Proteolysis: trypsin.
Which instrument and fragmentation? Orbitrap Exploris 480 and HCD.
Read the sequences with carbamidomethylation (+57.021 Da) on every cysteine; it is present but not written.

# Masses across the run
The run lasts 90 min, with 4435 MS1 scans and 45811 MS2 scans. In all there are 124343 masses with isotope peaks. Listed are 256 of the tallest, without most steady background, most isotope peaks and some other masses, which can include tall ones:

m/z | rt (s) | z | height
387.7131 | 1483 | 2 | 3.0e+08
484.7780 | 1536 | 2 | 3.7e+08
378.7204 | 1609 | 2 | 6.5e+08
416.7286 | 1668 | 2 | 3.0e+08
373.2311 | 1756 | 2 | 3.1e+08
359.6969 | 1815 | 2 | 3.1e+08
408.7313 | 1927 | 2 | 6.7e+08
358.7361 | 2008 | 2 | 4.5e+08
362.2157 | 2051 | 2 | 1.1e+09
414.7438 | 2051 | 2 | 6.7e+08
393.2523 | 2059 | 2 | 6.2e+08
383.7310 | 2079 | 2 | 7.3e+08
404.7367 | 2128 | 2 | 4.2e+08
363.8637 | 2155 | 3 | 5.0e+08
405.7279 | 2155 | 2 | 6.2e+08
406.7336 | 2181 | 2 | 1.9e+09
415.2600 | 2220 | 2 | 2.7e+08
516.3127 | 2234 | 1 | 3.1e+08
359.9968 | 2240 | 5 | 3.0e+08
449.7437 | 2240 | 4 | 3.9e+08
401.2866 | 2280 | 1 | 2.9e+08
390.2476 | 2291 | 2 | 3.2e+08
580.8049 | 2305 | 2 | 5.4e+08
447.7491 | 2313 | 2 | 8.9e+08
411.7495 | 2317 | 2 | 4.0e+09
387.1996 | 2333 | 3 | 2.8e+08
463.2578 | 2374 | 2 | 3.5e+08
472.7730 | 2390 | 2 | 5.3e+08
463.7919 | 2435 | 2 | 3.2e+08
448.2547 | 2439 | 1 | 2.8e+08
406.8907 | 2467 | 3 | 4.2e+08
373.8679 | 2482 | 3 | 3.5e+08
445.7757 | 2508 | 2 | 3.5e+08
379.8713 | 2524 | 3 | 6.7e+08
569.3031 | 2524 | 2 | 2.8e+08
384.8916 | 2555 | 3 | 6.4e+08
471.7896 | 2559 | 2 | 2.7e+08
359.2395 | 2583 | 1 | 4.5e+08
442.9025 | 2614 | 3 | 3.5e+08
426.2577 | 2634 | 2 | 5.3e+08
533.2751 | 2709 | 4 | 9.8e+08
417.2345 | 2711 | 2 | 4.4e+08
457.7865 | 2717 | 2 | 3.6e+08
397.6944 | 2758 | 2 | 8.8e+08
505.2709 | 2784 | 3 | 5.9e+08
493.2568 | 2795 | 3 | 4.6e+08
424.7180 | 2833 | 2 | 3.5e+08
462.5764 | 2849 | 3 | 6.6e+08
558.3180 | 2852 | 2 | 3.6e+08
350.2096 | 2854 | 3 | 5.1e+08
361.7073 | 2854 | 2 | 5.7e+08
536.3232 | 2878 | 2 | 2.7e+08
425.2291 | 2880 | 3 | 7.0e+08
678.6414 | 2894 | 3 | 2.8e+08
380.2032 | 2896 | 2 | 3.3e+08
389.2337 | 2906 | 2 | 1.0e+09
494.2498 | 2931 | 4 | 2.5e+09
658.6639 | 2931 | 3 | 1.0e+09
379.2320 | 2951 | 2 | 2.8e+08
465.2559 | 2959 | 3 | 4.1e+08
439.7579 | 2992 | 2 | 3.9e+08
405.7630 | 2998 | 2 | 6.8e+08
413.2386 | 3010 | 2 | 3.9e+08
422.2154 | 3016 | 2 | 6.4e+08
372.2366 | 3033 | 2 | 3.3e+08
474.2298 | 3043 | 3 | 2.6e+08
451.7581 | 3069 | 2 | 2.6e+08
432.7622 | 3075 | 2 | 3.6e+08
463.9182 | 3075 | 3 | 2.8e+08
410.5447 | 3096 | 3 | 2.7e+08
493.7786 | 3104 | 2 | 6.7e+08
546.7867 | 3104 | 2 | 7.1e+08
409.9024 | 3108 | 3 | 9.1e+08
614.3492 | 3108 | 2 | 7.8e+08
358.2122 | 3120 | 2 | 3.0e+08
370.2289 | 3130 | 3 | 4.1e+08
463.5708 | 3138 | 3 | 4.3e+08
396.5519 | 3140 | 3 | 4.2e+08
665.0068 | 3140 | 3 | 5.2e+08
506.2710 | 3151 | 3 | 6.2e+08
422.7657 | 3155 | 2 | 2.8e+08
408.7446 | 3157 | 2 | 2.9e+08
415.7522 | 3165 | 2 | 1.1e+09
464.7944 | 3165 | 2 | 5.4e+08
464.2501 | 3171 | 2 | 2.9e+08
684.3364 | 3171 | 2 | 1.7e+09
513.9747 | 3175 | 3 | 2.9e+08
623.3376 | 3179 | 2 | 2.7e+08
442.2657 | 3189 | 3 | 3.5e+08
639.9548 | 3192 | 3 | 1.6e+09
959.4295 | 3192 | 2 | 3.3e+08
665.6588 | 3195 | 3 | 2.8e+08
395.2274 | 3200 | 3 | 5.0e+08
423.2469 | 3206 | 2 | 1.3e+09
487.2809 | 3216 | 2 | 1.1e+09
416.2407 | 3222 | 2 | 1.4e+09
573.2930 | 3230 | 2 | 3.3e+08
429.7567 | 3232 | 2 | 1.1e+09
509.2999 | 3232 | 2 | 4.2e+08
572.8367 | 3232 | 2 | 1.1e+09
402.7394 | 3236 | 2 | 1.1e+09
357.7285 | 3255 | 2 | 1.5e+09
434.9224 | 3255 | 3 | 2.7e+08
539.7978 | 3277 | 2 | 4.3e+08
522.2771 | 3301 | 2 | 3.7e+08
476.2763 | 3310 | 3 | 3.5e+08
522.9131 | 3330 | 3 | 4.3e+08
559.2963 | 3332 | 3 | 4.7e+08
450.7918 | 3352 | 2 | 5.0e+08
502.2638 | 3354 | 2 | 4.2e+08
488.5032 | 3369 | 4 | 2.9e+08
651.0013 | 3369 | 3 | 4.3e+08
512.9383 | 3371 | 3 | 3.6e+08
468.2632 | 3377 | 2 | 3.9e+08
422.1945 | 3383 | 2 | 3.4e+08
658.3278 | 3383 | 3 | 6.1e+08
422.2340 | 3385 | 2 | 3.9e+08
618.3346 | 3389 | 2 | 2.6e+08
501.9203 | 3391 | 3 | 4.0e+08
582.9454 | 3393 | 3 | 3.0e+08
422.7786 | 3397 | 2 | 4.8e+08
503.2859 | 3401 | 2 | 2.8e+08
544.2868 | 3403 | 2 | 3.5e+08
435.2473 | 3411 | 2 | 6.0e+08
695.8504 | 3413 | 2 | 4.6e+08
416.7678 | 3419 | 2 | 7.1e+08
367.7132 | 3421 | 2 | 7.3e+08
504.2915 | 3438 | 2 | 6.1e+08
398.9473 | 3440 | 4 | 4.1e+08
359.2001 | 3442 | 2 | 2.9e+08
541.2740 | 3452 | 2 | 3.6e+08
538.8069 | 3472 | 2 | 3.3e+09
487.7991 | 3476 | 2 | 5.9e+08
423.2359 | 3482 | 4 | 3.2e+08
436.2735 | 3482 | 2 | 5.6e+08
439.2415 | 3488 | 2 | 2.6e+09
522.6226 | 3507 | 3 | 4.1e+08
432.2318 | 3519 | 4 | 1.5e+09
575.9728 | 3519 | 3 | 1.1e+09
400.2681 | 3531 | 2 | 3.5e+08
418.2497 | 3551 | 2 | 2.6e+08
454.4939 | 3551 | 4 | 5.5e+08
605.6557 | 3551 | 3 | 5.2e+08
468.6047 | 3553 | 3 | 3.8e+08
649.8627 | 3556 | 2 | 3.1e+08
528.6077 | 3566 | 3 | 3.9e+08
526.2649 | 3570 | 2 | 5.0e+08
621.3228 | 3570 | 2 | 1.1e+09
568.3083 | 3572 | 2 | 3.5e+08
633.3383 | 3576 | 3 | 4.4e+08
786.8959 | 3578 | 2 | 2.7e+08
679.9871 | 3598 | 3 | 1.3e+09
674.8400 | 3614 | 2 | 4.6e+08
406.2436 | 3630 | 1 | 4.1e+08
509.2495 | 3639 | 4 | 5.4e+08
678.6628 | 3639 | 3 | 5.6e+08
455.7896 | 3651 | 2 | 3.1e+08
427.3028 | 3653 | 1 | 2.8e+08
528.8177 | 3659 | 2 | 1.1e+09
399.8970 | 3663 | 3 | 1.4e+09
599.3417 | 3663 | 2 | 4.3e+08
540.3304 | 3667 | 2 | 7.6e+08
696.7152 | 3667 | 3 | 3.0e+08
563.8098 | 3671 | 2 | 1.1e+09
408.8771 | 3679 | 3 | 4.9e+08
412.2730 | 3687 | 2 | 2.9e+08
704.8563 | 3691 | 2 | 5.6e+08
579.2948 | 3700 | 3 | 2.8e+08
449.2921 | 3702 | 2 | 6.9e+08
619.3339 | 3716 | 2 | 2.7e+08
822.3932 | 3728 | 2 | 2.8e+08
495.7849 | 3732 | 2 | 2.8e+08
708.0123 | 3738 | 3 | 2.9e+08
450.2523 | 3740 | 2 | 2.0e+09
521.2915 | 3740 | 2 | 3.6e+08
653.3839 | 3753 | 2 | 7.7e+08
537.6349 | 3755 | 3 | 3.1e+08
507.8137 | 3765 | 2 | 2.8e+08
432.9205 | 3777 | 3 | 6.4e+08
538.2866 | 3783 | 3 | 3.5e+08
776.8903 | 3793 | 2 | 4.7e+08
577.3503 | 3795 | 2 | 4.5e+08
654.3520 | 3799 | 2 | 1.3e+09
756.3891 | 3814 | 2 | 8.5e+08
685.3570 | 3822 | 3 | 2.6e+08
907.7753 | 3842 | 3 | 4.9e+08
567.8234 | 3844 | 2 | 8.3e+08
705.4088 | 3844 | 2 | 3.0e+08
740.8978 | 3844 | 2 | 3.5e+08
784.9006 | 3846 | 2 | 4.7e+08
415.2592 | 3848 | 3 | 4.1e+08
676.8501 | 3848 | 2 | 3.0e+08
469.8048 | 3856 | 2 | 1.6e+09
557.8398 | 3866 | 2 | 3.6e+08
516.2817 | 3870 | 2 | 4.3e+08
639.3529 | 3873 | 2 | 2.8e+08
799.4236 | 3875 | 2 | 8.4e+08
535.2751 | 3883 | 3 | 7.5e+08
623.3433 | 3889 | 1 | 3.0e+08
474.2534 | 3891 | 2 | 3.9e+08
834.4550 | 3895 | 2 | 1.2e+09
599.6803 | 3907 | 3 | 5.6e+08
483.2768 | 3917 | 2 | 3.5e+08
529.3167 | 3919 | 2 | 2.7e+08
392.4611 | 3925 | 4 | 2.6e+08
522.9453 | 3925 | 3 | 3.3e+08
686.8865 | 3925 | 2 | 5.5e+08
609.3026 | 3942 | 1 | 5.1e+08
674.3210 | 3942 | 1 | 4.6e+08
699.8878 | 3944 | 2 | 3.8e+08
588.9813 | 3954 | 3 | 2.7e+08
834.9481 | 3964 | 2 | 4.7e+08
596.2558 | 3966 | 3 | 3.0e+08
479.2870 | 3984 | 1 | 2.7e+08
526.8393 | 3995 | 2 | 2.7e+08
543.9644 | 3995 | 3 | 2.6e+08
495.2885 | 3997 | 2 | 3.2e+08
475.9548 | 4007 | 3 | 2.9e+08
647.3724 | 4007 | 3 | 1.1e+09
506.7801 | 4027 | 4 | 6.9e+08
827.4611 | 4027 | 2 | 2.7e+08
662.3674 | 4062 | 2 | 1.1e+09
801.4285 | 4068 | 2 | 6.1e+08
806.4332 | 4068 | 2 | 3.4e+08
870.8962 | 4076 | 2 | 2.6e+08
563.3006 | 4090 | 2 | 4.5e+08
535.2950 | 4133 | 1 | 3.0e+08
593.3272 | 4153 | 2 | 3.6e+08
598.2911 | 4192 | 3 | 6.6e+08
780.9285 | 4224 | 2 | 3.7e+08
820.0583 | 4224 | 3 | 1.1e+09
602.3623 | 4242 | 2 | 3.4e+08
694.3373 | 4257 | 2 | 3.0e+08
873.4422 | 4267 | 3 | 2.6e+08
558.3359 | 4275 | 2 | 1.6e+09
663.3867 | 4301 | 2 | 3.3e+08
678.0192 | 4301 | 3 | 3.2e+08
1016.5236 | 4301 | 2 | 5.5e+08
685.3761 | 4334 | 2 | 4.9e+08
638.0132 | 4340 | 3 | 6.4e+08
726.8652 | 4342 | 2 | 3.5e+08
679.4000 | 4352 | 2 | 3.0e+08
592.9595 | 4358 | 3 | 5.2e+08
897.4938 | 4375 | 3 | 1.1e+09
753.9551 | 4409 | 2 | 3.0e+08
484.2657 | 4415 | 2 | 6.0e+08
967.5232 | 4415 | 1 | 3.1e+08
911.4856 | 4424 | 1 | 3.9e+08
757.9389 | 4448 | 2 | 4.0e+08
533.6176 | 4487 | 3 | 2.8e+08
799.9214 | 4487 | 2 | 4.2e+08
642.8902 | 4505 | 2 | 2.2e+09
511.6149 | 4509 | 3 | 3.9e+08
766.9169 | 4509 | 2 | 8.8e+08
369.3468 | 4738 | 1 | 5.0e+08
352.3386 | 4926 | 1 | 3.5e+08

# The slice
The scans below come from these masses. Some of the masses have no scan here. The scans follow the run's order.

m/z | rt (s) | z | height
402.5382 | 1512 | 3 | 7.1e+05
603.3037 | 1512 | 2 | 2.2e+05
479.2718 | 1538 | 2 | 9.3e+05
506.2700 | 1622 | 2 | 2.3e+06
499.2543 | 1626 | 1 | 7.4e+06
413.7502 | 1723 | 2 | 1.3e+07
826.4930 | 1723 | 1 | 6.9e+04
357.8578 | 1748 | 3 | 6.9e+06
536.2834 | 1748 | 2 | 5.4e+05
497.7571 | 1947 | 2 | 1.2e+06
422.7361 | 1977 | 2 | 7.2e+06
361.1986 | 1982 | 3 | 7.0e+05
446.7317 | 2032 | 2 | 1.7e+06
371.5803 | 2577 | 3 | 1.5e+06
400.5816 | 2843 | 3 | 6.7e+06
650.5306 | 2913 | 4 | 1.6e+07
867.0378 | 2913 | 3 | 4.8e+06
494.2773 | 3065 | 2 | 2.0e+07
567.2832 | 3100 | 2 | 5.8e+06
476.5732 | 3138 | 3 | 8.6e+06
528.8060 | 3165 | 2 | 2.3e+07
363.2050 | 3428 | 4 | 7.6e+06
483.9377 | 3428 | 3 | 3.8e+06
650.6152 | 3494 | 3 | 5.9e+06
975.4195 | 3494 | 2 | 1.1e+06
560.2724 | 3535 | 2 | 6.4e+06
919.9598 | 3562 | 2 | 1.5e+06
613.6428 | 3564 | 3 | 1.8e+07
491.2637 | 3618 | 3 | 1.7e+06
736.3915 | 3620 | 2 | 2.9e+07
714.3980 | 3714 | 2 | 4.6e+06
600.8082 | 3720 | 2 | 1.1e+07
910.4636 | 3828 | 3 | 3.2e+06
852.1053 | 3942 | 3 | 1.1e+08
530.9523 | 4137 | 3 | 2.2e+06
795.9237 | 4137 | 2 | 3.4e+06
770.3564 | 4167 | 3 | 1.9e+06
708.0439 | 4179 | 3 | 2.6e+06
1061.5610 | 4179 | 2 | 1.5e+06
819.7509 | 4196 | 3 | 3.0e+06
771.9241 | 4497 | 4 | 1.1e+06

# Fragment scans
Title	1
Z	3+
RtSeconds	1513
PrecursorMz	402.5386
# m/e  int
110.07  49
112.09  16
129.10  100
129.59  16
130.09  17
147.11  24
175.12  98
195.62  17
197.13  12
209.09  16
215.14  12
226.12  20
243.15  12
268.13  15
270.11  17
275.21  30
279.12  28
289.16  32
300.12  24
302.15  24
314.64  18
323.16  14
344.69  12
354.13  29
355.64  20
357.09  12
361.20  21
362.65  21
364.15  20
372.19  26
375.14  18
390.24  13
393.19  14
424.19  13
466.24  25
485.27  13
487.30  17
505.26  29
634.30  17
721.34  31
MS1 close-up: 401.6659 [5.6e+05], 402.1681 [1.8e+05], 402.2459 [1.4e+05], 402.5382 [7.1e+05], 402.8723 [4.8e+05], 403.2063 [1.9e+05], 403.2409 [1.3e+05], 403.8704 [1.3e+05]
Peak labels: 147.11 [y1] | 275.21 [y2] | 390.24 [y3] | 195.62 [y3++] | 505.26 [y4] | 634.30 [y5] | 721.34 [y6] | 243.15 [b2] | 372.19 [b3] | 485.27 [b4] | 129.10 [y1-H2O] | 130.09 [y1-NH3] | 129.59 [y2-NH3++] | 226.12 [b2-NH3]
Proposed peptide: NKEISEDDKK (confidence 99%)

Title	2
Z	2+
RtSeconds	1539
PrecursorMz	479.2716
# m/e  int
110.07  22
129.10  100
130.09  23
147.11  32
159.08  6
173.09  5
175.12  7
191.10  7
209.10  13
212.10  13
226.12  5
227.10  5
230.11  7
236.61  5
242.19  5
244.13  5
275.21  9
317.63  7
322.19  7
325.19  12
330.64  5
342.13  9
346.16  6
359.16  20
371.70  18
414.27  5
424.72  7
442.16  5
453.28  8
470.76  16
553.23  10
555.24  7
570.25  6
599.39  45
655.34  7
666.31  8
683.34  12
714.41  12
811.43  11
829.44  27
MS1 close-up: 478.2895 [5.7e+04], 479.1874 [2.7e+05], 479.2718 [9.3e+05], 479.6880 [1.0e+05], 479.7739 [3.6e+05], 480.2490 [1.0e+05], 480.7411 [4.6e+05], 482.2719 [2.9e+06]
Peak labels: 147.11 [y1] | 275.21 [y2] | 599.39 [y5] | 714.41 [y6] | 829.44 [y7] | 244.13 [b2] | 359.16 [b3] | 570.25 [b5] | 683.34 [b6] | 811.43 [b7] | 129.10 [y1-H2O] | 130.09 [y1-NH3] | 226.12 [b2-H2O] | 227.10 [b2-NH3] | 342.13 [b3-NH3] | 553.23 [b5-NH3] | 666.31 [b6-NH3] | 655.34 [a6] | 470.76 [p-NH3++] | 212.10 [PN internal] | 242.19 [LK internal] | 325.19 [PNL internal] | 442.16 [DDPN internal] | 453.28 [PNLK internal]
Proposed peptide: KDDPNLKK (confidence 99%)

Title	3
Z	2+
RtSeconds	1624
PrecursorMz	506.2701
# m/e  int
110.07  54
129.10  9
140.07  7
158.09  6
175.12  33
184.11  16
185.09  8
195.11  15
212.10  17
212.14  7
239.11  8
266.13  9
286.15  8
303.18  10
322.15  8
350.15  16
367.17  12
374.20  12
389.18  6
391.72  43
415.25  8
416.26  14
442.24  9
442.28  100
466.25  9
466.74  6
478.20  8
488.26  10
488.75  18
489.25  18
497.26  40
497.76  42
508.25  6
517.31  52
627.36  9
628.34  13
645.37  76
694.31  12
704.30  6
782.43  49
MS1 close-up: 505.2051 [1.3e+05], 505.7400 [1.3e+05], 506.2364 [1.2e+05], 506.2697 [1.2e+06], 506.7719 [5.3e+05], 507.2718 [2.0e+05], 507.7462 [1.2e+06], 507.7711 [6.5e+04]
Peak labels: 175.12 [y1] | 303.18 [y2] | 416.26 [y3] | 517.31 [y4] | 645.37 [y5] | 782.43 [y6] | 391.72 [y6++] | 442.24 [y7++] | 367.17 [b3] | 158.09 [y1-NH3] | 286.15 [y2-NH3] | 627.36 [y5-H2O] | 628.34 [y5-NH3] | 212.10 [b2-H2O] | 350.15 [b3-NH3] | 478.20 [b4-NH3] | 239.11 [b4-H2O++] | 497.26 [p-H2O++] | 497.76 [p-NH3++] | 266.13 [HQ internal] | 110.07 [immonium H]
Proposed peptide: QTHQTIQR (confidence 99%)

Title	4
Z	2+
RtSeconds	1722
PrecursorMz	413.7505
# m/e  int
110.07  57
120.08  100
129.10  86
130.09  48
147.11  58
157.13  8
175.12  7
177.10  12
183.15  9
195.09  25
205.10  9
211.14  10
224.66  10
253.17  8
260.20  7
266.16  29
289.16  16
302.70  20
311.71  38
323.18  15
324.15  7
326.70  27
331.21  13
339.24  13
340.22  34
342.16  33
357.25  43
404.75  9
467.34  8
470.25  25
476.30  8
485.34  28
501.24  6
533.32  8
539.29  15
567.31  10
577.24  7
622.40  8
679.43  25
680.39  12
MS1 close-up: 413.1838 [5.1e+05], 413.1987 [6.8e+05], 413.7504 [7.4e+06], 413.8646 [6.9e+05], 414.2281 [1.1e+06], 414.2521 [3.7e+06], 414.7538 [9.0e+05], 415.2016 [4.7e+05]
Peak labels: 147.11 [y1] | 260.20 [y2] | 357.25 [y3] | 485.34 [y4] | 622.40 [y5] | 311.71 [y5++] | 679.43 [y6] | 340.22 [y6++] | 205.10 [b2] | 342.16 [b3] | 470.25 [b4] | 567.31 [b5] | 680.39 [b6] | 129.10 [y1-H2O] | 130.09 [y1-NH3] | 339.24 [y3-H2O] | 467.34 [y4-H2O] | 324.15 [b3-H2O] | 177.10 [a2] | 404.75 [p-H2O++] | 183.15 [PI-CO internal] | 195.09 [GH internal] | 211.14 [PI internal] | 266.16 [HK internal] | 323.18 [GHK internal] | 476.30 [HKPI internal] | 110.07 [immonium H] | 120.08 [immonium F]
Proposed peptide: FGHKPIK (confidence 99%)

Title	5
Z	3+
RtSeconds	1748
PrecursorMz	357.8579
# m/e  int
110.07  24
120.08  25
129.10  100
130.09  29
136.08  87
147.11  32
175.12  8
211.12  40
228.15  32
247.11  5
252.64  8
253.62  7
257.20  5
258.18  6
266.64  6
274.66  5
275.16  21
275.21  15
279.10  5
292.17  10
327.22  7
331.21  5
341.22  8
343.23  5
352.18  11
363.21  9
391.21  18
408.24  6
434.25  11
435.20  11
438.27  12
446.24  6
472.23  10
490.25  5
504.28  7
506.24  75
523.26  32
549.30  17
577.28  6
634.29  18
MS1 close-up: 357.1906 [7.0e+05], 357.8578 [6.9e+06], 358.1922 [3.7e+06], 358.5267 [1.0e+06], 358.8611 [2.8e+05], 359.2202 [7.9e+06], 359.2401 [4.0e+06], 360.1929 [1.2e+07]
Peak labels: 147.11 [y1] | 275.21 [y2] | 438.27 [y3] | 228.15 [b2] | 391.21 [b3] | 506.24 [b4] | 253.62 [b4++] | 634.29 [b5] | 129.10 [y1-H2O] | 130.09 [y1-NH3] | 257.20 [y2-H2O] | 258.18 [y2-NH3] | 549.30 [y4-NH3] | 275.16 [y4-NH3++] | 211.12 [b2-NH3] | 363.21 [a3] | 352.18 [p-NH3+++] | 279.10 [YD internal] | 292.17 [YK internal] | 435.20 [RYD internal] | 136.08 [immonium Y]
Proposed peptide: ARYDQYKK (confidence 99%)

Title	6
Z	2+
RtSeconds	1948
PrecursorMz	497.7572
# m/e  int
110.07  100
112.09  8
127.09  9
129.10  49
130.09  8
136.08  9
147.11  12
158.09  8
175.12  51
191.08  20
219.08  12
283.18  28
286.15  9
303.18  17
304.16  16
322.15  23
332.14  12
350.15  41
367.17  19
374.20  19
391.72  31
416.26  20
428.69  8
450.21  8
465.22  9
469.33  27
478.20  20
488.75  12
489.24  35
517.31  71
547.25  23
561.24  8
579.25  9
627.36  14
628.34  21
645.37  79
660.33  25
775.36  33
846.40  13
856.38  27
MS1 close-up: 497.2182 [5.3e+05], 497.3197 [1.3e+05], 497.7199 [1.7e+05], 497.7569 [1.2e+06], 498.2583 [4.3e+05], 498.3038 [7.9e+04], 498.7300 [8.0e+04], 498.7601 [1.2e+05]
Against scan 3, the neutral mass is about 17.03 Da lighter. Shared peaks include scan 3's y1, y2, y3, y4, y5 and y6++. Shifted by that mass: that scan's b3 to 350.15.
Peak labels: 175.12 [y1] | 303.18 [y2] | 416.26 [y3] | 517.31 [y4] | 645.37 [y5] | 391.72 [y6++] | 350.15 [b3] | 478.20 [b4] | 579.25 [b5] | 158.09 [y1-NH3] | 286.15 [y2-NH3] | 627.36 [y5-H2O] | 628.34 [y5-NH3] | 332.14 [b3-H2O] | 561.24 [b5-H2O] | 322.15 [a3] | 450.21 [a4] | 488.75 [p-H2O++] | 489.24 [p-NH3++] | 367.17 [THQ internal] | 110.07 [immonium H] | 112.09 [immonium R-NH3]
Proposed peptide: [Gln->pyro-Glu]-QTHQTIQR (confidence 99%)

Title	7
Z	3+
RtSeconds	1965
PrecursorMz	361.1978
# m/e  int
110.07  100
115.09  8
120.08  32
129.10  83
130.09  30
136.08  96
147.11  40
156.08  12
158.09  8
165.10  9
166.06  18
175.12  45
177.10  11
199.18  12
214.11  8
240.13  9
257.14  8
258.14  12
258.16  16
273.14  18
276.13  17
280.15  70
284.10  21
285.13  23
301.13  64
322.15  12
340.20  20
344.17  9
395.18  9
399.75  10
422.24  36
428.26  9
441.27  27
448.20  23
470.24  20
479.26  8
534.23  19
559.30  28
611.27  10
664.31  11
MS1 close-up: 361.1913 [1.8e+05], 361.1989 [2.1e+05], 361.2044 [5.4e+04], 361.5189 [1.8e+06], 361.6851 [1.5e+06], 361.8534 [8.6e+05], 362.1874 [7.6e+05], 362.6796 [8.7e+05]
Peak labels: no ion series assigned
Proposed peptide: unassigned

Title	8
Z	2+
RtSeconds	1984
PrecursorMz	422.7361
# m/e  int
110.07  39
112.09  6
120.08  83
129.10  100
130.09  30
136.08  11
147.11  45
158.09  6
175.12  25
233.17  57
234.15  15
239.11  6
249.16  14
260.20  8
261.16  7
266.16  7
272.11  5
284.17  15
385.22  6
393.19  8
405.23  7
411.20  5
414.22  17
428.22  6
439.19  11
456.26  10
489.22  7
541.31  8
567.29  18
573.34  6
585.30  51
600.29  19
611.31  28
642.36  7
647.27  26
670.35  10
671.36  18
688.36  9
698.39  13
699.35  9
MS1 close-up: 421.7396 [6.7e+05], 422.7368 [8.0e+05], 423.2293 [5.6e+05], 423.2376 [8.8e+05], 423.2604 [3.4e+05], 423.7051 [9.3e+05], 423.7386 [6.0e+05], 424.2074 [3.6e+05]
Peak labels: 175.12 [y1] | 573.34 [y5] | 688.36 [y6] | 428.22 [b4] | 541.31 [b5] | 670.35 [b6] | 158.09 [y1-NH3] | 411.20 [b4-NH3] | 642.36 [a6] | 414.22 [p-NH3++] | 112.09 [immonium R-NH3]
Proposed peptide: RDGVLER (confidence 90%)

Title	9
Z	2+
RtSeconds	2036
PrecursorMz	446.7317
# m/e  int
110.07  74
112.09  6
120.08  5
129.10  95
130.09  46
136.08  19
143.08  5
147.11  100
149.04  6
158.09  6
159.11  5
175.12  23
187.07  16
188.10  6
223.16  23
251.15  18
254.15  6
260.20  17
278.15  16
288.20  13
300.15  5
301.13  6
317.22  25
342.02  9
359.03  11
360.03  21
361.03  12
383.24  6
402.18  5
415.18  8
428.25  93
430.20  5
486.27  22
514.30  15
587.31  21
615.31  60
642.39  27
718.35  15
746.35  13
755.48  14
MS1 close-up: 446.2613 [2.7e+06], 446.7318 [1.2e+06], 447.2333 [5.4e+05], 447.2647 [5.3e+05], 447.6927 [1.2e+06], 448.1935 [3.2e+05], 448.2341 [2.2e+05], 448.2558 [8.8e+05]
Peak labels: 147.11 [y1] | 278.15 [y2] | 486.27 [b4] | 615.31 [b5] | 746.35 [b6] | 129.10 [y1-H2O] | 130.09 [y1-NH3] | 587.31 [a5] | 718.35 [a6] | 112.09 [immonium R-NH3]
Proposed peptide: RSLEEMK (confidence 30%)

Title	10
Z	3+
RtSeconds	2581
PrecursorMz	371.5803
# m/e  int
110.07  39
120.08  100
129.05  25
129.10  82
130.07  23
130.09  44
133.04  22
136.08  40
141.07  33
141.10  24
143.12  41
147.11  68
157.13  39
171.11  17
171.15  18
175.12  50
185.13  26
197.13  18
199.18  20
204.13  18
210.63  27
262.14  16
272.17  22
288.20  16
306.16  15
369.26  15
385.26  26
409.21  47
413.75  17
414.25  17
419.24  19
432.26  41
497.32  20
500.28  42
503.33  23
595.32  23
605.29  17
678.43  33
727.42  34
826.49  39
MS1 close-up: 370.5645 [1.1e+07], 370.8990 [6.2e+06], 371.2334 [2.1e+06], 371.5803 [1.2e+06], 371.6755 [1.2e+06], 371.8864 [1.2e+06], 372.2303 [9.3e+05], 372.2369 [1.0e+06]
Peak labels: 147.11 [y1] | 503.33 [y4] | 369.26 [b3] | 497.32 [b4] | 129.10 [y1-H2O] | 130.09 [y1-NH3] | 120.08 [b2-NH3++]
Proposed peptide: RVIQILSRK (confidence 98%)

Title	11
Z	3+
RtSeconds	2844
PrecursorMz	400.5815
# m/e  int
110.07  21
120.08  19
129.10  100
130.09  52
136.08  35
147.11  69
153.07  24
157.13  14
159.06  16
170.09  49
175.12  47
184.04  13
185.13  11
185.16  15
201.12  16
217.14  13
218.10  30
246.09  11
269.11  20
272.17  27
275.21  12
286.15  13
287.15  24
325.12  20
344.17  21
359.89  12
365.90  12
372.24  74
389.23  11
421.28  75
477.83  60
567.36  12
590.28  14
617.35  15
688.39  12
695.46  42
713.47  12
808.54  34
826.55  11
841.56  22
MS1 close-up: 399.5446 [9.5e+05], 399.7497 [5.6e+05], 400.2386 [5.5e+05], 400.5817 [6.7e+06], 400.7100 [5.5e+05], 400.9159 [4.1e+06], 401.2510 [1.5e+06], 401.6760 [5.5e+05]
Peak labels: 147.11 [y1] | 275.21 [y2] | 841.56 [y7] | 421.28 [y7++] | 477.83 [y8++] | 246.09 [b2] | 129.10 [y1-H2O] | 130.09 [y1-NH3] | 218.10 [a2]
Proposed peptide: NMLSLRPIKK (confidence 90%)

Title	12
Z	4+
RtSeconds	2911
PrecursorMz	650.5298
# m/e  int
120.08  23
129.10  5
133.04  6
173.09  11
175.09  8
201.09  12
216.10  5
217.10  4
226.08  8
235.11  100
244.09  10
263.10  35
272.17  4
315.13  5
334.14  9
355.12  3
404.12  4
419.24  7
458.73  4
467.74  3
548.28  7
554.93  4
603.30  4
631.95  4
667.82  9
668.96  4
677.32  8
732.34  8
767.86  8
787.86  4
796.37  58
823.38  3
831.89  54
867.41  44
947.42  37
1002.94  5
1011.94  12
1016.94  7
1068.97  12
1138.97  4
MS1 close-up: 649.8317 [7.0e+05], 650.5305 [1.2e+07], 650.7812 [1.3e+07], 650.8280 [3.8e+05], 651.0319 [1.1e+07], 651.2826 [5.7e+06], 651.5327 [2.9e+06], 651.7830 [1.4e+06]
Peak labels: 272.17 [y2] | 419.24 [y3] | 548.28 [y4] | 677.32 [y5] | 467.74 [y7++] | 603.30 [y9++] | 667.82 [y10++] | 732.34 [y11++] | 767.86 [y12++] | 796.37 [y13++] | 831.89 [y14++] | 554.93 [y14+++] | 867.41 [y15++] | 947.42 [y16++] | 631.95 [y16+++] | 1011.94 [y17++] | 1068.97 [y18++] | 263.10 [b2] | 334.14 [b3] | 458.73 [y7-H2O++] | 787.86 [y13-NH3++] | 823.38 [y14-NH3++] | 1002.94 [y17-H2O++] | 235.11 [a2] | 173.09 [AE-CO internal] | 201.09 [AE internal] | 216.10 [EN-CO internal] | 226.08 [EN-H2O internal] | 244.09 [EN internal] | 315.13 [AEN internal] | 404.12 [NEC internal] | 120.08 [immonium F] | 133.04 [immonium C(cam)]
Proposed peptide: DFAENECAAGAEERDEKEEFPR (confidence 99%)

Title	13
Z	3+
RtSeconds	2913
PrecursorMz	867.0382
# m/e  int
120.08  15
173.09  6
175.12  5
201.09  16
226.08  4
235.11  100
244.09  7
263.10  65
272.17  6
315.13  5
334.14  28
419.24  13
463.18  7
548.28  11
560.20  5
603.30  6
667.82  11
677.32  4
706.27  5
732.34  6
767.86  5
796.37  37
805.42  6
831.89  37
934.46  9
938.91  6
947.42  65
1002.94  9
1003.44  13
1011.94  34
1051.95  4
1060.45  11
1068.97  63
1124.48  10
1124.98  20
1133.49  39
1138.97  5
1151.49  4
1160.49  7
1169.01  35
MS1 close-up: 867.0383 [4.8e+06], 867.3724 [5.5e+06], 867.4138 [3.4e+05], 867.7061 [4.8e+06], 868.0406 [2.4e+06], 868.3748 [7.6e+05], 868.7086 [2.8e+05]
Same neutral mass as scan 12, at another charge and at about the same time. The peaks in common include that scan's y10++, y11++, y12++, y13++, y14++, y16++, y17++ and y18++.
Peak labels: 175.12 [y1] | 272.17 [y2] | 419.24 [y3] | 548.28 [y4] | 677.32 [y5] | 805.42 [y6] | 934.46 [y7] | 603.30 [y9++] | 667.82 [y10++] | 732.34 [y11++] | 767.86 [y12++] | 796.37 [y13++] | 831.89 [y14++] | 947.42 [y16++] | 1011.94 [y17++] | 1068.97 [y18++] | 1133.49 [y19++] | 1169.01 [y20++] | 263.10 [b2] | 334.14 [b3] | 463.18 [b4] | 706.27 [b6] | 938.91 [y16-NH3++] | 1002.94 [y17-H2O++] | 1003.44 [y17-NH3++] | 1060.45 [y18-NH3++] | 1124.48 [y19-H2O++] | 1124.98 [y19-NH3++] | 1160.49 [y20-NH3++] | 560.20 [b5-NH3] | 235.11 [a2] | 173.09 [AE-CO internal] | 201.09 [AE internal] | 226.08 [EN-H2O internal] | 244.09 [EN internal] | 315.13 [AEN internal] | 120.08 [immonium F]
Proposed peptide: DFAENECAAGAEERDEKEEFPR (confidence 99%)

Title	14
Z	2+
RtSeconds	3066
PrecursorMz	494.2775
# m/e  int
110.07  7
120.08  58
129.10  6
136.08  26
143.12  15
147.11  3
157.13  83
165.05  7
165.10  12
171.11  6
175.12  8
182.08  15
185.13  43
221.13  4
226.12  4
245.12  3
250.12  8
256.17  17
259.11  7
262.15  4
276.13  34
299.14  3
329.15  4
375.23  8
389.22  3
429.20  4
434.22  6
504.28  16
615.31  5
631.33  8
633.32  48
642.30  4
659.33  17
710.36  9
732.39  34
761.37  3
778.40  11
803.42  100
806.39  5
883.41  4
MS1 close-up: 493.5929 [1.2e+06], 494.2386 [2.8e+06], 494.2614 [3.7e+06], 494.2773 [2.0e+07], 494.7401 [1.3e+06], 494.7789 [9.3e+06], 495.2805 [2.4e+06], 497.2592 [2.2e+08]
Peak labels: 175.12 [y1] | 262.15 [y2] | 375.23 [y3] | 504.28 [y4] | 633.32 [y5] | 732.39 [y6] | 803.42 [y7] | 185.13 [b2] | 256.17 [b3] | 245.12 [y2-NH3] | 615.31 [y5-H2O] | 157.13 [a2] | 143.12 [AV-CO internal] | 171.11 [AV internal] | 429.20 [AVEE internal]
Proposed peptide: AIAVEELSR (confidence 99%)

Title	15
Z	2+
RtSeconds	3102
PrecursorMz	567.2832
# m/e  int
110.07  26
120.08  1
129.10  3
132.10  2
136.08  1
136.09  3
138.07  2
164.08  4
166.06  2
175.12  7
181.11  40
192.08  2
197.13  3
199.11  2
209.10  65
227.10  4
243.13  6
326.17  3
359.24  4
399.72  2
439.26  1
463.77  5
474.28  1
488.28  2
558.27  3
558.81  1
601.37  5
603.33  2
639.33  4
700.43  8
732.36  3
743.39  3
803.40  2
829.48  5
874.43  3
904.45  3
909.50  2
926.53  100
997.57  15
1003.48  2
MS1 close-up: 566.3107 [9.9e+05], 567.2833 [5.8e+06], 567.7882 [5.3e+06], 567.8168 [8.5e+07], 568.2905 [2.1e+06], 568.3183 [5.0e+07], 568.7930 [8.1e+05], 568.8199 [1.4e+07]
Peak labels: 175.12 [y1] | 474.28 [y3] | 603.33 [y4] | 732.36 [y5] | 803.40 [y6] | 904.45 [y7] | 558.27 [p-H2O++]
Proposed peptide: QTTAEEIWR (confidence 90%)

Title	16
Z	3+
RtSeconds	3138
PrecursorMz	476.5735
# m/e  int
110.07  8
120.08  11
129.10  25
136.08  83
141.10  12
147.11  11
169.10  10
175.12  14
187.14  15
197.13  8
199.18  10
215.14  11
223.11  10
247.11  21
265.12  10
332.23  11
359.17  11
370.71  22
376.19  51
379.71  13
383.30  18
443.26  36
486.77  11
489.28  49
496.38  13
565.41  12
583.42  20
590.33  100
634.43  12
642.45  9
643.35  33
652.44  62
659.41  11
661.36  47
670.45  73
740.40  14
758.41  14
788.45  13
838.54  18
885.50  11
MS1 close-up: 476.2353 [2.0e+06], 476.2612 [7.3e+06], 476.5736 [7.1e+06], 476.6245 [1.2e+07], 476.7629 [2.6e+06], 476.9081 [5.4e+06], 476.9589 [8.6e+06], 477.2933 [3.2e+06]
Peak labels: 147.11 [y1] | 332.23 [y3] | 659.41 [y6] | 788.45 [y7] | 885.50 [y8] | 443.26 [y8++] | 486.77 [y9++] | 129.10 [y1-H2O] | 265.12 [a2] | 136.08 [immonium Y]
Proposed peptide: EYYSPEDLVGKK (confidence 99%)

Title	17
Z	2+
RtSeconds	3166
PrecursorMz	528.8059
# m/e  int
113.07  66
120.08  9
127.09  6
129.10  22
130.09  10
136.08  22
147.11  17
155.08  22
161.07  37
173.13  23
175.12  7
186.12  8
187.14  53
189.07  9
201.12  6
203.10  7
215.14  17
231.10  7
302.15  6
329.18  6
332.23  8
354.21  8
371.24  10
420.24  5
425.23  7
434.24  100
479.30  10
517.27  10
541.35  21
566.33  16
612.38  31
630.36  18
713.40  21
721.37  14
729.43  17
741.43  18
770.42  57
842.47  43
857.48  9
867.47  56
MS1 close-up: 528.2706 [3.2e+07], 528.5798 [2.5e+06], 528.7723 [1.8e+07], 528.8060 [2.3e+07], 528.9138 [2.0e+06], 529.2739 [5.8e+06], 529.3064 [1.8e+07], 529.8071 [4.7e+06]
Peak labels: 175.12 [y1] | 371.24 [y3] | 541.35 [y5] | 612.38 [y6] | 741.43 [y7] | 842.47 [y8] | 215.14 [b2] | 354.21 [y3-NH3] | 187.14 [a2]
Proposed peptide: TLTEAGLPVR (confidence 99%)

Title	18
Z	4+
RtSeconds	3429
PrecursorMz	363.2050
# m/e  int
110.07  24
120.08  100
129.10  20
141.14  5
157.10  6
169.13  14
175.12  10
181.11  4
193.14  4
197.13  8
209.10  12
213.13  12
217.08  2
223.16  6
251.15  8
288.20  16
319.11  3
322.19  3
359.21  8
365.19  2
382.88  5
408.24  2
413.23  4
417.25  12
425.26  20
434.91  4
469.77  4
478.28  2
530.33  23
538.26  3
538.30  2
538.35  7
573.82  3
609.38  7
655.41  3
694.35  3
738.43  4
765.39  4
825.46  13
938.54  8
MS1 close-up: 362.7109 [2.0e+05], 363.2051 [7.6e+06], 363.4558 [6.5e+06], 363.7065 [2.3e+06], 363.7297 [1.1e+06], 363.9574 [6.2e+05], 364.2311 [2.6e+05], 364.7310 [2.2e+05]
Peak labels: 175.12 [y1] | 288.20 [y2] | 425.26 [y3] | 213.13 [y3++] | 538.35 [y4] | 609.38 [y5] | 738.43 [y6] | 825.46 [y7] | 413.23 [y7++] | 938.54 [y8] | 469.77 [y8++] | 538.30 [y9++] | 359.21 [y9+++] | 573.82 [y10++] | 382.88 [y10+++] | 434.91 [y12+++] | 408.24 [y3-NH3] | 129.10 [GV-CO internal] | 157.10 [GV internal] | 181.11 [AH-CO internal] | 209.10 [AH internal] | 217.08 [SE internal] | 223.16 [HL-CO internal] | 251.15 [HL internal] | 322.19 [AHL internal] | 365.19 [GVAH internal] | 110.07 [immonium H] | 120.08 [immonium F]
Proposed peptide: FGVAHLSEALHIR (confidence 99%)

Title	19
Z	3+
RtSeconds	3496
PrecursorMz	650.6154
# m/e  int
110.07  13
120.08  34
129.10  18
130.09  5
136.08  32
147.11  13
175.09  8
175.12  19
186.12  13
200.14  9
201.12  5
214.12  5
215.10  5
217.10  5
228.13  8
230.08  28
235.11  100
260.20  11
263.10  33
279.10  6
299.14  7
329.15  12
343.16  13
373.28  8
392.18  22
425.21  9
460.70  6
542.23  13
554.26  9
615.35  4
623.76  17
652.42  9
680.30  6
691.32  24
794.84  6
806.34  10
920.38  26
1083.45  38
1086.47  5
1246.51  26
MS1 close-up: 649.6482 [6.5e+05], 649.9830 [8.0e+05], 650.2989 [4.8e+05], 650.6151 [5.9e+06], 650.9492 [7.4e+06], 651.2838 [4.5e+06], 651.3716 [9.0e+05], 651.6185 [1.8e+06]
Peak labels: 175.12 [y1] | 425.21 [y3] | 554.26 [y4] | 691.32 [y5] | 806.34 [y6] | 920.38 [y7] | 460.70 [y7++] | 1083.45 [y8] | 542.23 [y8++] | 1246.51 [y9] | 623.76 [y9++] | 680.30 [y10++] | 794.84 [y12++] | 263.10 [b2] | 235.11 [a2] | 200.14 [NL-CO internal] | 215.10 [VD internal] | 228.13 [NL internal] | 230.08 [DN internal] | 329.15 [VDN internal] | 343.16 [DNL internal] | 110.07 [immonium H] | 120.08 [immonium F] | 136.08 [immonium Y]
Proposed peptide: DFVDNLYYNDHESYR (confidence 99%)

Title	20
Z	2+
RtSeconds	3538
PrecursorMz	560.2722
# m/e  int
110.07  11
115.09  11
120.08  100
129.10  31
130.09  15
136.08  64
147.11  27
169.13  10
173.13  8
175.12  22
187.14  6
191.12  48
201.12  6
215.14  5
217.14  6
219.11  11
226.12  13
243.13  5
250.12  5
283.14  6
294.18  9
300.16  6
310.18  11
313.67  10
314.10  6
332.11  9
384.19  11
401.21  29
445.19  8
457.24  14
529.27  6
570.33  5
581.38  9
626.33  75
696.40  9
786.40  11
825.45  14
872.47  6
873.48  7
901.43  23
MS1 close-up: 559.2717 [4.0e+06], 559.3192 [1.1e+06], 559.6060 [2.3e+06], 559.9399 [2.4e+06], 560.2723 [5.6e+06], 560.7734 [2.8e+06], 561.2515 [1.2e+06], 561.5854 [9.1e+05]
Peak labels: 147.11 [y1] | 310.18 [y2] | 457.24 [y3] | 570.33 [y4] | 786.40 [y6] | 901.43 [y7] | 219.11 [b2] | 129.10 [y1-H2O] | 130.09 [y1-NH3] | 191.12 [a2] | 215.14 [EI-CO internal] | 243.13 [EI internal] | 314.10 [DSE-H2O internal] | 332.11 [DSE internal] | 445.19 [DSEI internal] | 120.08 [immonium F] | 136.08 [immonium Y]
Proposed peptide: AFDSEIFYK (confidence 99%)

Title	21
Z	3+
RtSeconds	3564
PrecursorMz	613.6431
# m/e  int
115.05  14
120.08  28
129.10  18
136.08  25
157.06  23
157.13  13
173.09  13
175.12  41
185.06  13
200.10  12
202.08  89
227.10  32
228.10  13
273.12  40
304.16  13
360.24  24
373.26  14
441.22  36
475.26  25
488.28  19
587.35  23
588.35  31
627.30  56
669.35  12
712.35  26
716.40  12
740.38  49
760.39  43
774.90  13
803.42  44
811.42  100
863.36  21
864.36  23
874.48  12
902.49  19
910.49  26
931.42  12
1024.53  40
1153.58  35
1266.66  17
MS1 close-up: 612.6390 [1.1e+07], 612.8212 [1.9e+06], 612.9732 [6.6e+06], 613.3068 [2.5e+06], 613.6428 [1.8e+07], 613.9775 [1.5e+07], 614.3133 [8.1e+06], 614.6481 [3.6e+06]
Peak labels: 175.12 [y1] | 304.16 [y2] | 441.22 [y3] | 627.30 [y4] | 740.38 [y5] | 811.42 [y6] | 910.49 [y7] | 1024.53 [y8] | 1153.58 [y9] | 1266.66 [y10] | 669.35 [y11++] | 202.08 [b2] | 273.12 [b3] | 774.90 [y13-H2O++] | 185.06 [b2-NH3] | 173.09 [TA internal] | 200.10 [AQ internal]
Proposed peptide: SNAQTALENVALWHER (confidence 99%)

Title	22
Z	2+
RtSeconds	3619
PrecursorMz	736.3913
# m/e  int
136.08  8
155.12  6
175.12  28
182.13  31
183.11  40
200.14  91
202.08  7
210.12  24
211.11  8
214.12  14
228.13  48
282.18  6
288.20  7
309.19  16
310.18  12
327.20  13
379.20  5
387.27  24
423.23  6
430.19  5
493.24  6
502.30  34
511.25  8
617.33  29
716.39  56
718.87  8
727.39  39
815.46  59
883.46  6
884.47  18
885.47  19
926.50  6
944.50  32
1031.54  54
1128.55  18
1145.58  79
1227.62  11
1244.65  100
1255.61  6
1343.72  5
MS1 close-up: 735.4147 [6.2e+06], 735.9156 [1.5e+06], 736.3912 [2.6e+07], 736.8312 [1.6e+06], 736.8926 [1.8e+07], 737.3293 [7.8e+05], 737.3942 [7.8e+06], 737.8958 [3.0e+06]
Peak labels: 175.12 [y1] | 288.20 [y2] | 387.27 [y3] | 502.30 [y4] | 617.33 [y5] | 716.39 [y6] | 815.46 [y7] | 944.50 [y8] | 1031.54 [y9] | 1145.58 [y10] | 1244.65 [y11] | 1343.72 [y12] | 228.13 [b2] | 327.20 [b3] | 926.50 [y8-H2O] | 1128.55 [y10-NH3] | 1227.62 [y11-NH3] | 210.12 [b2-H2O] | 211.11 [b2-NH3] | 309.19 [b3-H2O] | 310.18 [b3-NH3] | 423.23 [b4-H2O] | 511.25 [b5-NH3] | 200.14 [a2] | 727.39 [p-H2O++] | 202.08 [NS internal] | 214.12 [VN internal] | 430.19 [VNSE internal]
Proposed peptide: QVVNSEVVDDVLR (confidence 99%)

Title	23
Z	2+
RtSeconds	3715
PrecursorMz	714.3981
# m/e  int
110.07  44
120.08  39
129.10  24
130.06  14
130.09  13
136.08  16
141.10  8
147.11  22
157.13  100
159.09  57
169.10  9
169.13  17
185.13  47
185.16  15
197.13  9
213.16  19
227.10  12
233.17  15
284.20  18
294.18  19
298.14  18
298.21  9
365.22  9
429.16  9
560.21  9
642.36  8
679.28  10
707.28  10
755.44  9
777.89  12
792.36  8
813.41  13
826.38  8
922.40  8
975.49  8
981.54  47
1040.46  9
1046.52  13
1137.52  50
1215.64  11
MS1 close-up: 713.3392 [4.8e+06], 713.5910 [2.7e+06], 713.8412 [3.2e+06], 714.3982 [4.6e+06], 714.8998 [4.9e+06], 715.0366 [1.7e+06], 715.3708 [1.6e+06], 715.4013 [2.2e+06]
Peak labels: 642.36 [y6] | 755.44 [y7] | 981.54 [y9] | 1215.64 [y11] | 213.16 [b2] | 284.20 [b3] | 185.16 [a2] | 136.08 [immonium Y]
Proposed peptide: VIAYPELGPEAIR (confidence 85%)

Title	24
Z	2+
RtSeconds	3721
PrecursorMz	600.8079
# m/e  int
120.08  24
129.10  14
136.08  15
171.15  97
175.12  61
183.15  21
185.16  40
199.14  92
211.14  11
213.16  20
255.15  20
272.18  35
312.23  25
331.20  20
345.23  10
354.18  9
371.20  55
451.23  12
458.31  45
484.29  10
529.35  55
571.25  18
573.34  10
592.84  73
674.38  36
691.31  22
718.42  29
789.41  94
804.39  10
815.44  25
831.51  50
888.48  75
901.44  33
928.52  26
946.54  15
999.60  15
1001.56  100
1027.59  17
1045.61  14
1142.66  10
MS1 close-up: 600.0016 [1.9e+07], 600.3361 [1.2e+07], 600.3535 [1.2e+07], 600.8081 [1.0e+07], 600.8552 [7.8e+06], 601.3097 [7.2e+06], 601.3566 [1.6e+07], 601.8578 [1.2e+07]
Peak labels: 331.20 [y3] | 691.31 [y6] | 804.39 [y7] | 901.44 [y8] | 451.23 [y8++] | 129.10 [y1-H2O] | 272.18 [a2]
Proposed peptide: WLPIMNDPSK (confidence 90%)
Probably co-isolated: RVDIPSFLVR [z=2] - 175.12 [y1] | 371.20 [b3] | 484.29 [b4] | 718.42 [y6] | 815.44 [b7] | 831.51 [y7] | 928.52 [b8] | 946.54 [y8] | 1027.59 [b9] | 1045.61 [y9]

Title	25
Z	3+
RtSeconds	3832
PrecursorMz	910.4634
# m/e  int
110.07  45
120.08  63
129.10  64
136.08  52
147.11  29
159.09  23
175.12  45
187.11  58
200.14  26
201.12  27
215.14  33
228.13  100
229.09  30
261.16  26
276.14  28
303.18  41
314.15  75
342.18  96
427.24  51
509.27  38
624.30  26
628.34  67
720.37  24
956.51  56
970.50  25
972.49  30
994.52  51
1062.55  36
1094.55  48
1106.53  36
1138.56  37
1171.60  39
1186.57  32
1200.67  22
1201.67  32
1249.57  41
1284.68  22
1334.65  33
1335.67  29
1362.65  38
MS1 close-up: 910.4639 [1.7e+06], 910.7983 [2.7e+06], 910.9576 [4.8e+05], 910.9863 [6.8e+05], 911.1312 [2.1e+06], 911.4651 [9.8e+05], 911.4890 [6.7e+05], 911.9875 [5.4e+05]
Peak labels: 147.11 [y1] | 261.16 [y2] | 509.27 [y4] | 624.30 [y5] | 994.52 [y9] | 972.49 [y19++] | 1094.55 [y21++] | 228.13 [b2] | 342.18 [b3] | 129.10 [y1-H2O] | 1062.55 [y21-CH4SO++] | 200.14 [a2] | 110.07 [immonium H] | 120.08 [immonium F]
Proposed peptide: INNLSPFGPAVM[Oxidation]HGQGVGITVDTFNK (confidence 90%)

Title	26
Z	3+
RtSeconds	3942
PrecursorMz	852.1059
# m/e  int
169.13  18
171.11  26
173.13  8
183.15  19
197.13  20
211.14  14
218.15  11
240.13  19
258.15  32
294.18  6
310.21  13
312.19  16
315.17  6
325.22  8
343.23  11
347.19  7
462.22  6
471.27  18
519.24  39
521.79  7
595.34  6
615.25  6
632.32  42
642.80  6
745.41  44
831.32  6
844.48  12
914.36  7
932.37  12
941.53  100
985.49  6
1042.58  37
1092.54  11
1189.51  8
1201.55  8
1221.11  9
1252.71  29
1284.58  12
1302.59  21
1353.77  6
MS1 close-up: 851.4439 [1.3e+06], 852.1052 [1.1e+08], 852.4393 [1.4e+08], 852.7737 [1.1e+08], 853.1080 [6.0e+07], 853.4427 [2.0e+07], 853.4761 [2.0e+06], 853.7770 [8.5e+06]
Peak labels: 218.15 [y2] | 347.19 [y3] | 462.22 [y4] | 519.24 [y5] | 632.32 [y6] | 745.41 [y7] | 844.48 [y8] | 941.53 [y9] | 471.27 [y9++] | 1042.58 [y10] | 521.79 [y10++] | 1252.71 [y12] | 1353.77 [y13] | 1092.54 [y21++] | 1221.11 [y24++] | 171.11 [b2] | 258.15 [b3] | 1201.55 [b12] | 1302.59 [b13] | 240.13 [b3-H2O] | 1284.58 [b13-H2O] | 642.80 [b13-H2O++] | 169.13 [PV-CO internal] | 183.15 [PI-CO internal] | 197.13 [PV internal] | 211.14 [PI internal] | 294.18 [TPI-H2O internal] | 310.21 [PVI internal] | 312.19 [TPI internal] | 315.17 [GSLG internal] | 595.34 [PVIIGD internal]
Proposed peptide: IGSLGFDTGHSETPITPVIIGDEAK (confidence 99%)

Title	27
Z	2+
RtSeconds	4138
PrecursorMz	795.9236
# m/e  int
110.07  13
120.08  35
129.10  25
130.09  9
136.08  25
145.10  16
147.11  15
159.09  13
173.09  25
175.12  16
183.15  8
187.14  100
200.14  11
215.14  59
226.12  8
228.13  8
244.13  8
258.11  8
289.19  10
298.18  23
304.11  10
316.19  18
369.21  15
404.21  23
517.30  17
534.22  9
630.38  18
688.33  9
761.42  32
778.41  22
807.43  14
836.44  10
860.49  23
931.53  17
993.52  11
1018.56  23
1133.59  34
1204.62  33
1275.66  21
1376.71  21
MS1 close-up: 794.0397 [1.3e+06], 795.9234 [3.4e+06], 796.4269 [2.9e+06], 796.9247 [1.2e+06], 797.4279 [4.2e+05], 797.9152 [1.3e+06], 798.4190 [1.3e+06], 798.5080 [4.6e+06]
Peak labels: 147.11 [y1] | 289.19 [y3] | 404.21 [y4] | 517.30 [y5] | 630.38 [y6] | 761.42 [y7] | 860.49 [y8] | 931.53 [y9] | 1018.56 [y10] | 1133.59 [y11] | 1204.62 [y12] | 1275.66 [y13] | 1376.71 [y14] | 215.14 [b2] | 316.19 [b3] | 129.10 [y1-H2O] | 130.09 [y1-NH3] | 200.14 [y2-H2O] | 298.18 [b3-H2O] | 369.21 [b4-H2O] | 187.14 [a2] | 145.10 [TA-CO internal] | 173.09 [TA internal] | 226.12 [TAA-H2O internal] | 244.13 [TAA internal] | 258.11 [AAD internal]
Proposed peptide: TLTAADSAVMLIDAAK (confidence 99%)

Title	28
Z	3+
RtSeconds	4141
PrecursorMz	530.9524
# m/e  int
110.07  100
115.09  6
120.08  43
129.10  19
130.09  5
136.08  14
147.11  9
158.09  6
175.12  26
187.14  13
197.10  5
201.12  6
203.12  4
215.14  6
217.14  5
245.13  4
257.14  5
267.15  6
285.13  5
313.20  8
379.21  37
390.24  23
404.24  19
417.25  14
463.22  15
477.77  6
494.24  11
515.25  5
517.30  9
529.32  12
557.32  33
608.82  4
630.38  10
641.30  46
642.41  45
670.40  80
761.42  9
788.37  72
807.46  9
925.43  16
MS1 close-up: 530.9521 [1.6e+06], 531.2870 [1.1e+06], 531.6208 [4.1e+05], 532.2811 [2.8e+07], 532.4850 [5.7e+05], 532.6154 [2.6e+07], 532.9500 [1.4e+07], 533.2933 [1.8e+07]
The same neutral mass as scan 27, at another charge and at about the same time. The peaks in common include that scan's b2, y1, y5, y6 and y7.
Peak labels: 147.11 [y1] | 517.30 [y5] | 630.38 [y6] | 761.42 [y7] | 215.14 [b2] | 129.10 [y1-H2O] | 130.09 [y1-NH3] | 201.12 [y2-NH3] | 187.14 [a2]
Proposed peptide: TLTAADSAVMLIDAAK (confidence 90%)

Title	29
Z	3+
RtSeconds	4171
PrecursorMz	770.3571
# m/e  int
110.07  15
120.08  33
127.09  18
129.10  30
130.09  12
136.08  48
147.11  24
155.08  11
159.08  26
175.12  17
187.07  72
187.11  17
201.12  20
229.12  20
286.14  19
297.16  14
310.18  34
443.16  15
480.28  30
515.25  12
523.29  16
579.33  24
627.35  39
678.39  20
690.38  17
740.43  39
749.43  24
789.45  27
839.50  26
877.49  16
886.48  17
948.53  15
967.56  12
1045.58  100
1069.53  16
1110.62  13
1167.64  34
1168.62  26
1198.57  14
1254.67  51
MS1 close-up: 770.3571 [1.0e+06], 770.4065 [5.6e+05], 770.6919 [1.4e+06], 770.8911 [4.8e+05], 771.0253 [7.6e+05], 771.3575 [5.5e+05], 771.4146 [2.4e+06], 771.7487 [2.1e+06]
Peak labels: 147.11 [y1] | 155.08 [b2] | 129.10 [y1-H2O] | 130.09 [y1-NH3] | 201.12 [y2-NH3] | 127.09 [a2] | 110.07 [immonium H] | 136.08 [immonium Y]
Proposed peptide: GPGTDLEVYLADEHYWMGGAK (confidence 45%)

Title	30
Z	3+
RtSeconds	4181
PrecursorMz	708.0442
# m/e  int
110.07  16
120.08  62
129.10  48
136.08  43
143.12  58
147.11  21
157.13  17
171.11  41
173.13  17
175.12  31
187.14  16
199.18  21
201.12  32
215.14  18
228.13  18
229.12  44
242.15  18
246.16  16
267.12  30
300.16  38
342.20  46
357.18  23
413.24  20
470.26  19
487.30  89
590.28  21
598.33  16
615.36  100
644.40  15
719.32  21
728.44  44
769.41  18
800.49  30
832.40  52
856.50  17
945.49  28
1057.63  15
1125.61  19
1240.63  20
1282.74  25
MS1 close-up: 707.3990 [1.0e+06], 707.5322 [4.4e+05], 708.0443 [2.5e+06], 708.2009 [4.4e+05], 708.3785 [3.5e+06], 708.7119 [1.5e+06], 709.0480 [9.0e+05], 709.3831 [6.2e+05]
Peak labels: 175.12 [y1] | 246.16 [y2] | 487.30 [y5] | 615.36 [y6] | 728.44 [y7] | 856.50 [y8] | 1125.61 [y11] | 1240.63 [y12] | 171.11 [b2] | 228.13 [b3] | 769.41 [b8] | 598.33 [y6-NH3] | 143.12 [a2] | 242.15 [GAL internal] | 300.16 [VEA internal] | 342.20 [LID internal] | 357.18 [DQL internal]
Proposed peptide: GIGVEAELIDGPDQLQGALAR (confidence 99%)

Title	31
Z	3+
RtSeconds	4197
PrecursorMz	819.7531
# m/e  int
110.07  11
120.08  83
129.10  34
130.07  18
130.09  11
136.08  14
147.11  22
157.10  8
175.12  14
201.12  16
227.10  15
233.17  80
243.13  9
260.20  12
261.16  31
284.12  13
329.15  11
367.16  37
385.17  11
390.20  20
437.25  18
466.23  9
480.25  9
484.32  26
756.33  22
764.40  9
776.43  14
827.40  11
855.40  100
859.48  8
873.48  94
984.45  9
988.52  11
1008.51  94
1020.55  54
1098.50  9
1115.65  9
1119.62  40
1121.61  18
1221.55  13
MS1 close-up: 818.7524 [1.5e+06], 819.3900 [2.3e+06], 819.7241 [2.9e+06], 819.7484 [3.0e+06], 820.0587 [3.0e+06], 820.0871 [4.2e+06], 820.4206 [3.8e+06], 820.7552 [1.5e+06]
Peak labels: 175.12 [y1] | 484.32 [y4] | 776.43 [y6] | 873.48 [y7] | 437.25 [y7++] | 1020.55 [y8] | 1119.62 [y9] | 756.33 [b7] | 855.40 [b8] | 1221.55 [b12-H2O] | 827.40 [a8] | 201.12 [TV internal] | 227.10 [PE internal] | 284.12 [PEG internal] | 385.17 [PEGT internal] | 110.07 [immonium H] | 120.08 [immonium F] | 136.08 [immonium Y]
Proposed peptide: FHGDIDAVPEGTVVFPYEPLVR (confidence 90%)

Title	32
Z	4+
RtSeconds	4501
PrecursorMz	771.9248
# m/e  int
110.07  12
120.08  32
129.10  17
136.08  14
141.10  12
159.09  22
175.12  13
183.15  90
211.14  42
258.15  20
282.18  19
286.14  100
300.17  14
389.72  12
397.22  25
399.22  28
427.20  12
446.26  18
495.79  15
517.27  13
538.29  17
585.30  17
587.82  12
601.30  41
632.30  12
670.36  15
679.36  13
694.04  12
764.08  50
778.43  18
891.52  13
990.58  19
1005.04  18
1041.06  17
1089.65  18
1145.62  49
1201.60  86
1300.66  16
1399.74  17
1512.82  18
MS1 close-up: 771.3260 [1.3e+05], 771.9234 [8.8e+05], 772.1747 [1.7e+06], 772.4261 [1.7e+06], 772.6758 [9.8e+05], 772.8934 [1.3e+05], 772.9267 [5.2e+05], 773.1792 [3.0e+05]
Peak labels: 175.12 [y1] | 517.27 [y4] | 632.30 [y5] | 1201.60 [y10] | 601.30 [y10++] | 1300.66 [y11] | 1399.74 [y12] | 1512.82 [y13] | 1005.04 [y17++] | 670.36 [y17+++] | 694.04 [y18+++] | 1145.62 [y20++] | 764.08 [y20+++] | 286.14 [b3] | 399.22 [b4] | 585.30 [b5] | 258.15 [a3] | 183.15 [PI-CO internal] | 211.14 [PI internal] | 282.18 [PIA internal] | 300.17 [IW internal] | 397.22 [IWP internal] | 679.36 [PIAPYH internal] | 110.07 [immonium H] | 136.08 [immonium Y] | 159.09 [immonium W]
Proposed peptide: DGIIWPIPIAPYHVIVVPVNMKDDQVR (confidence 99%)

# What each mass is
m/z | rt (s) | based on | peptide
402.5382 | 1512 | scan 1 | NKEISEDDKK
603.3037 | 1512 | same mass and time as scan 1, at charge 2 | NKEISEDDKK
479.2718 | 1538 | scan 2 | KDDPNLKK
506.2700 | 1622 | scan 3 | QTHQTIQR
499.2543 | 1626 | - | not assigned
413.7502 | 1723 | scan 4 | FGHKPIK
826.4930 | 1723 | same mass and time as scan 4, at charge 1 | FGHKPIK
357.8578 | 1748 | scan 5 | ARYDQYKK
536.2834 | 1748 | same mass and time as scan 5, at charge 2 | ARYDQYKK
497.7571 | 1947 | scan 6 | [Gln->pyro-Glu]-QTHQTIQR
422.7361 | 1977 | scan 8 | RDGVLER
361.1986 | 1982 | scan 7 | not assigned
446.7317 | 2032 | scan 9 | RSLEEMK (only a guess)
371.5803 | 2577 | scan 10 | RVIQILSRK
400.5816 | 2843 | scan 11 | NMLSLRPIKK
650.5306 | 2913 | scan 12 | DFAENECAAGAEERDEKEEFPR
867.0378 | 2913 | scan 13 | DFAENECAAGAEERDEKEEFPR
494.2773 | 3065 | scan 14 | AIAVEELSR
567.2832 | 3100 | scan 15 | QTTAEEIWR
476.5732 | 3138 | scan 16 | EYYSPEDLVGKK
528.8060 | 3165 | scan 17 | TLTEAGLPVR
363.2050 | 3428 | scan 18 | FGVAHLSEALHIR
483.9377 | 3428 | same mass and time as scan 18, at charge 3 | FGVAHLSEALHIR
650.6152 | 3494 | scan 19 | DFVDNLYYNDHESYR
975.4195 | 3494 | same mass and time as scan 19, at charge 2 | DFVDNLYYNDHESYR
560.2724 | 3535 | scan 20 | AFDSEIFYK
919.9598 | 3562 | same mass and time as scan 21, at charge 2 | SNAQTALENVALWHER
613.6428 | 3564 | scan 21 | SNAQTALENVALWHER
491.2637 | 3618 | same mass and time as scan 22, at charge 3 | QVVNSEVVDDVLR
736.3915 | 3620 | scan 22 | QVVNSEVVDDVLR
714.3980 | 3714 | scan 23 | VIAYPELGPEAIR
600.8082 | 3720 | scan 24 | WLPIMNDPSK
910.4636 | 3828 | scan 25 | INNLSPFGPAVM[Oxidation]HGQGVGITVDTFNK
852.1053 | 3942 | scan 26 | IGSLGFDTGHSETPITPVIIGDEAK
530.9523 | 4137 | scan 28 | TLTAADSAVMLIDAAK
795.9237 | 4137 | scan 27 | TLTAADSAVMLIDAAK
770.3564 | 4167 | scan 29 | GPGTDLEVYLADEHYWMGGAK (only a guess)
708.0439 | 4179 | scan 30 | GIGVEAELIDGPDQLQGALAR
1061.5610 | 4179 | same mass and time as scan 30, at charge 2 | GIGVEAELIDGPDQLQGALAR
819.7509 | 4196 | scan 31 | FHGDIDAVPEGTVVFPYEPLVR
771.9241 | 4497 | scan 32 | DGIIWPIPIAPYHVIVVPVNMKDDQVR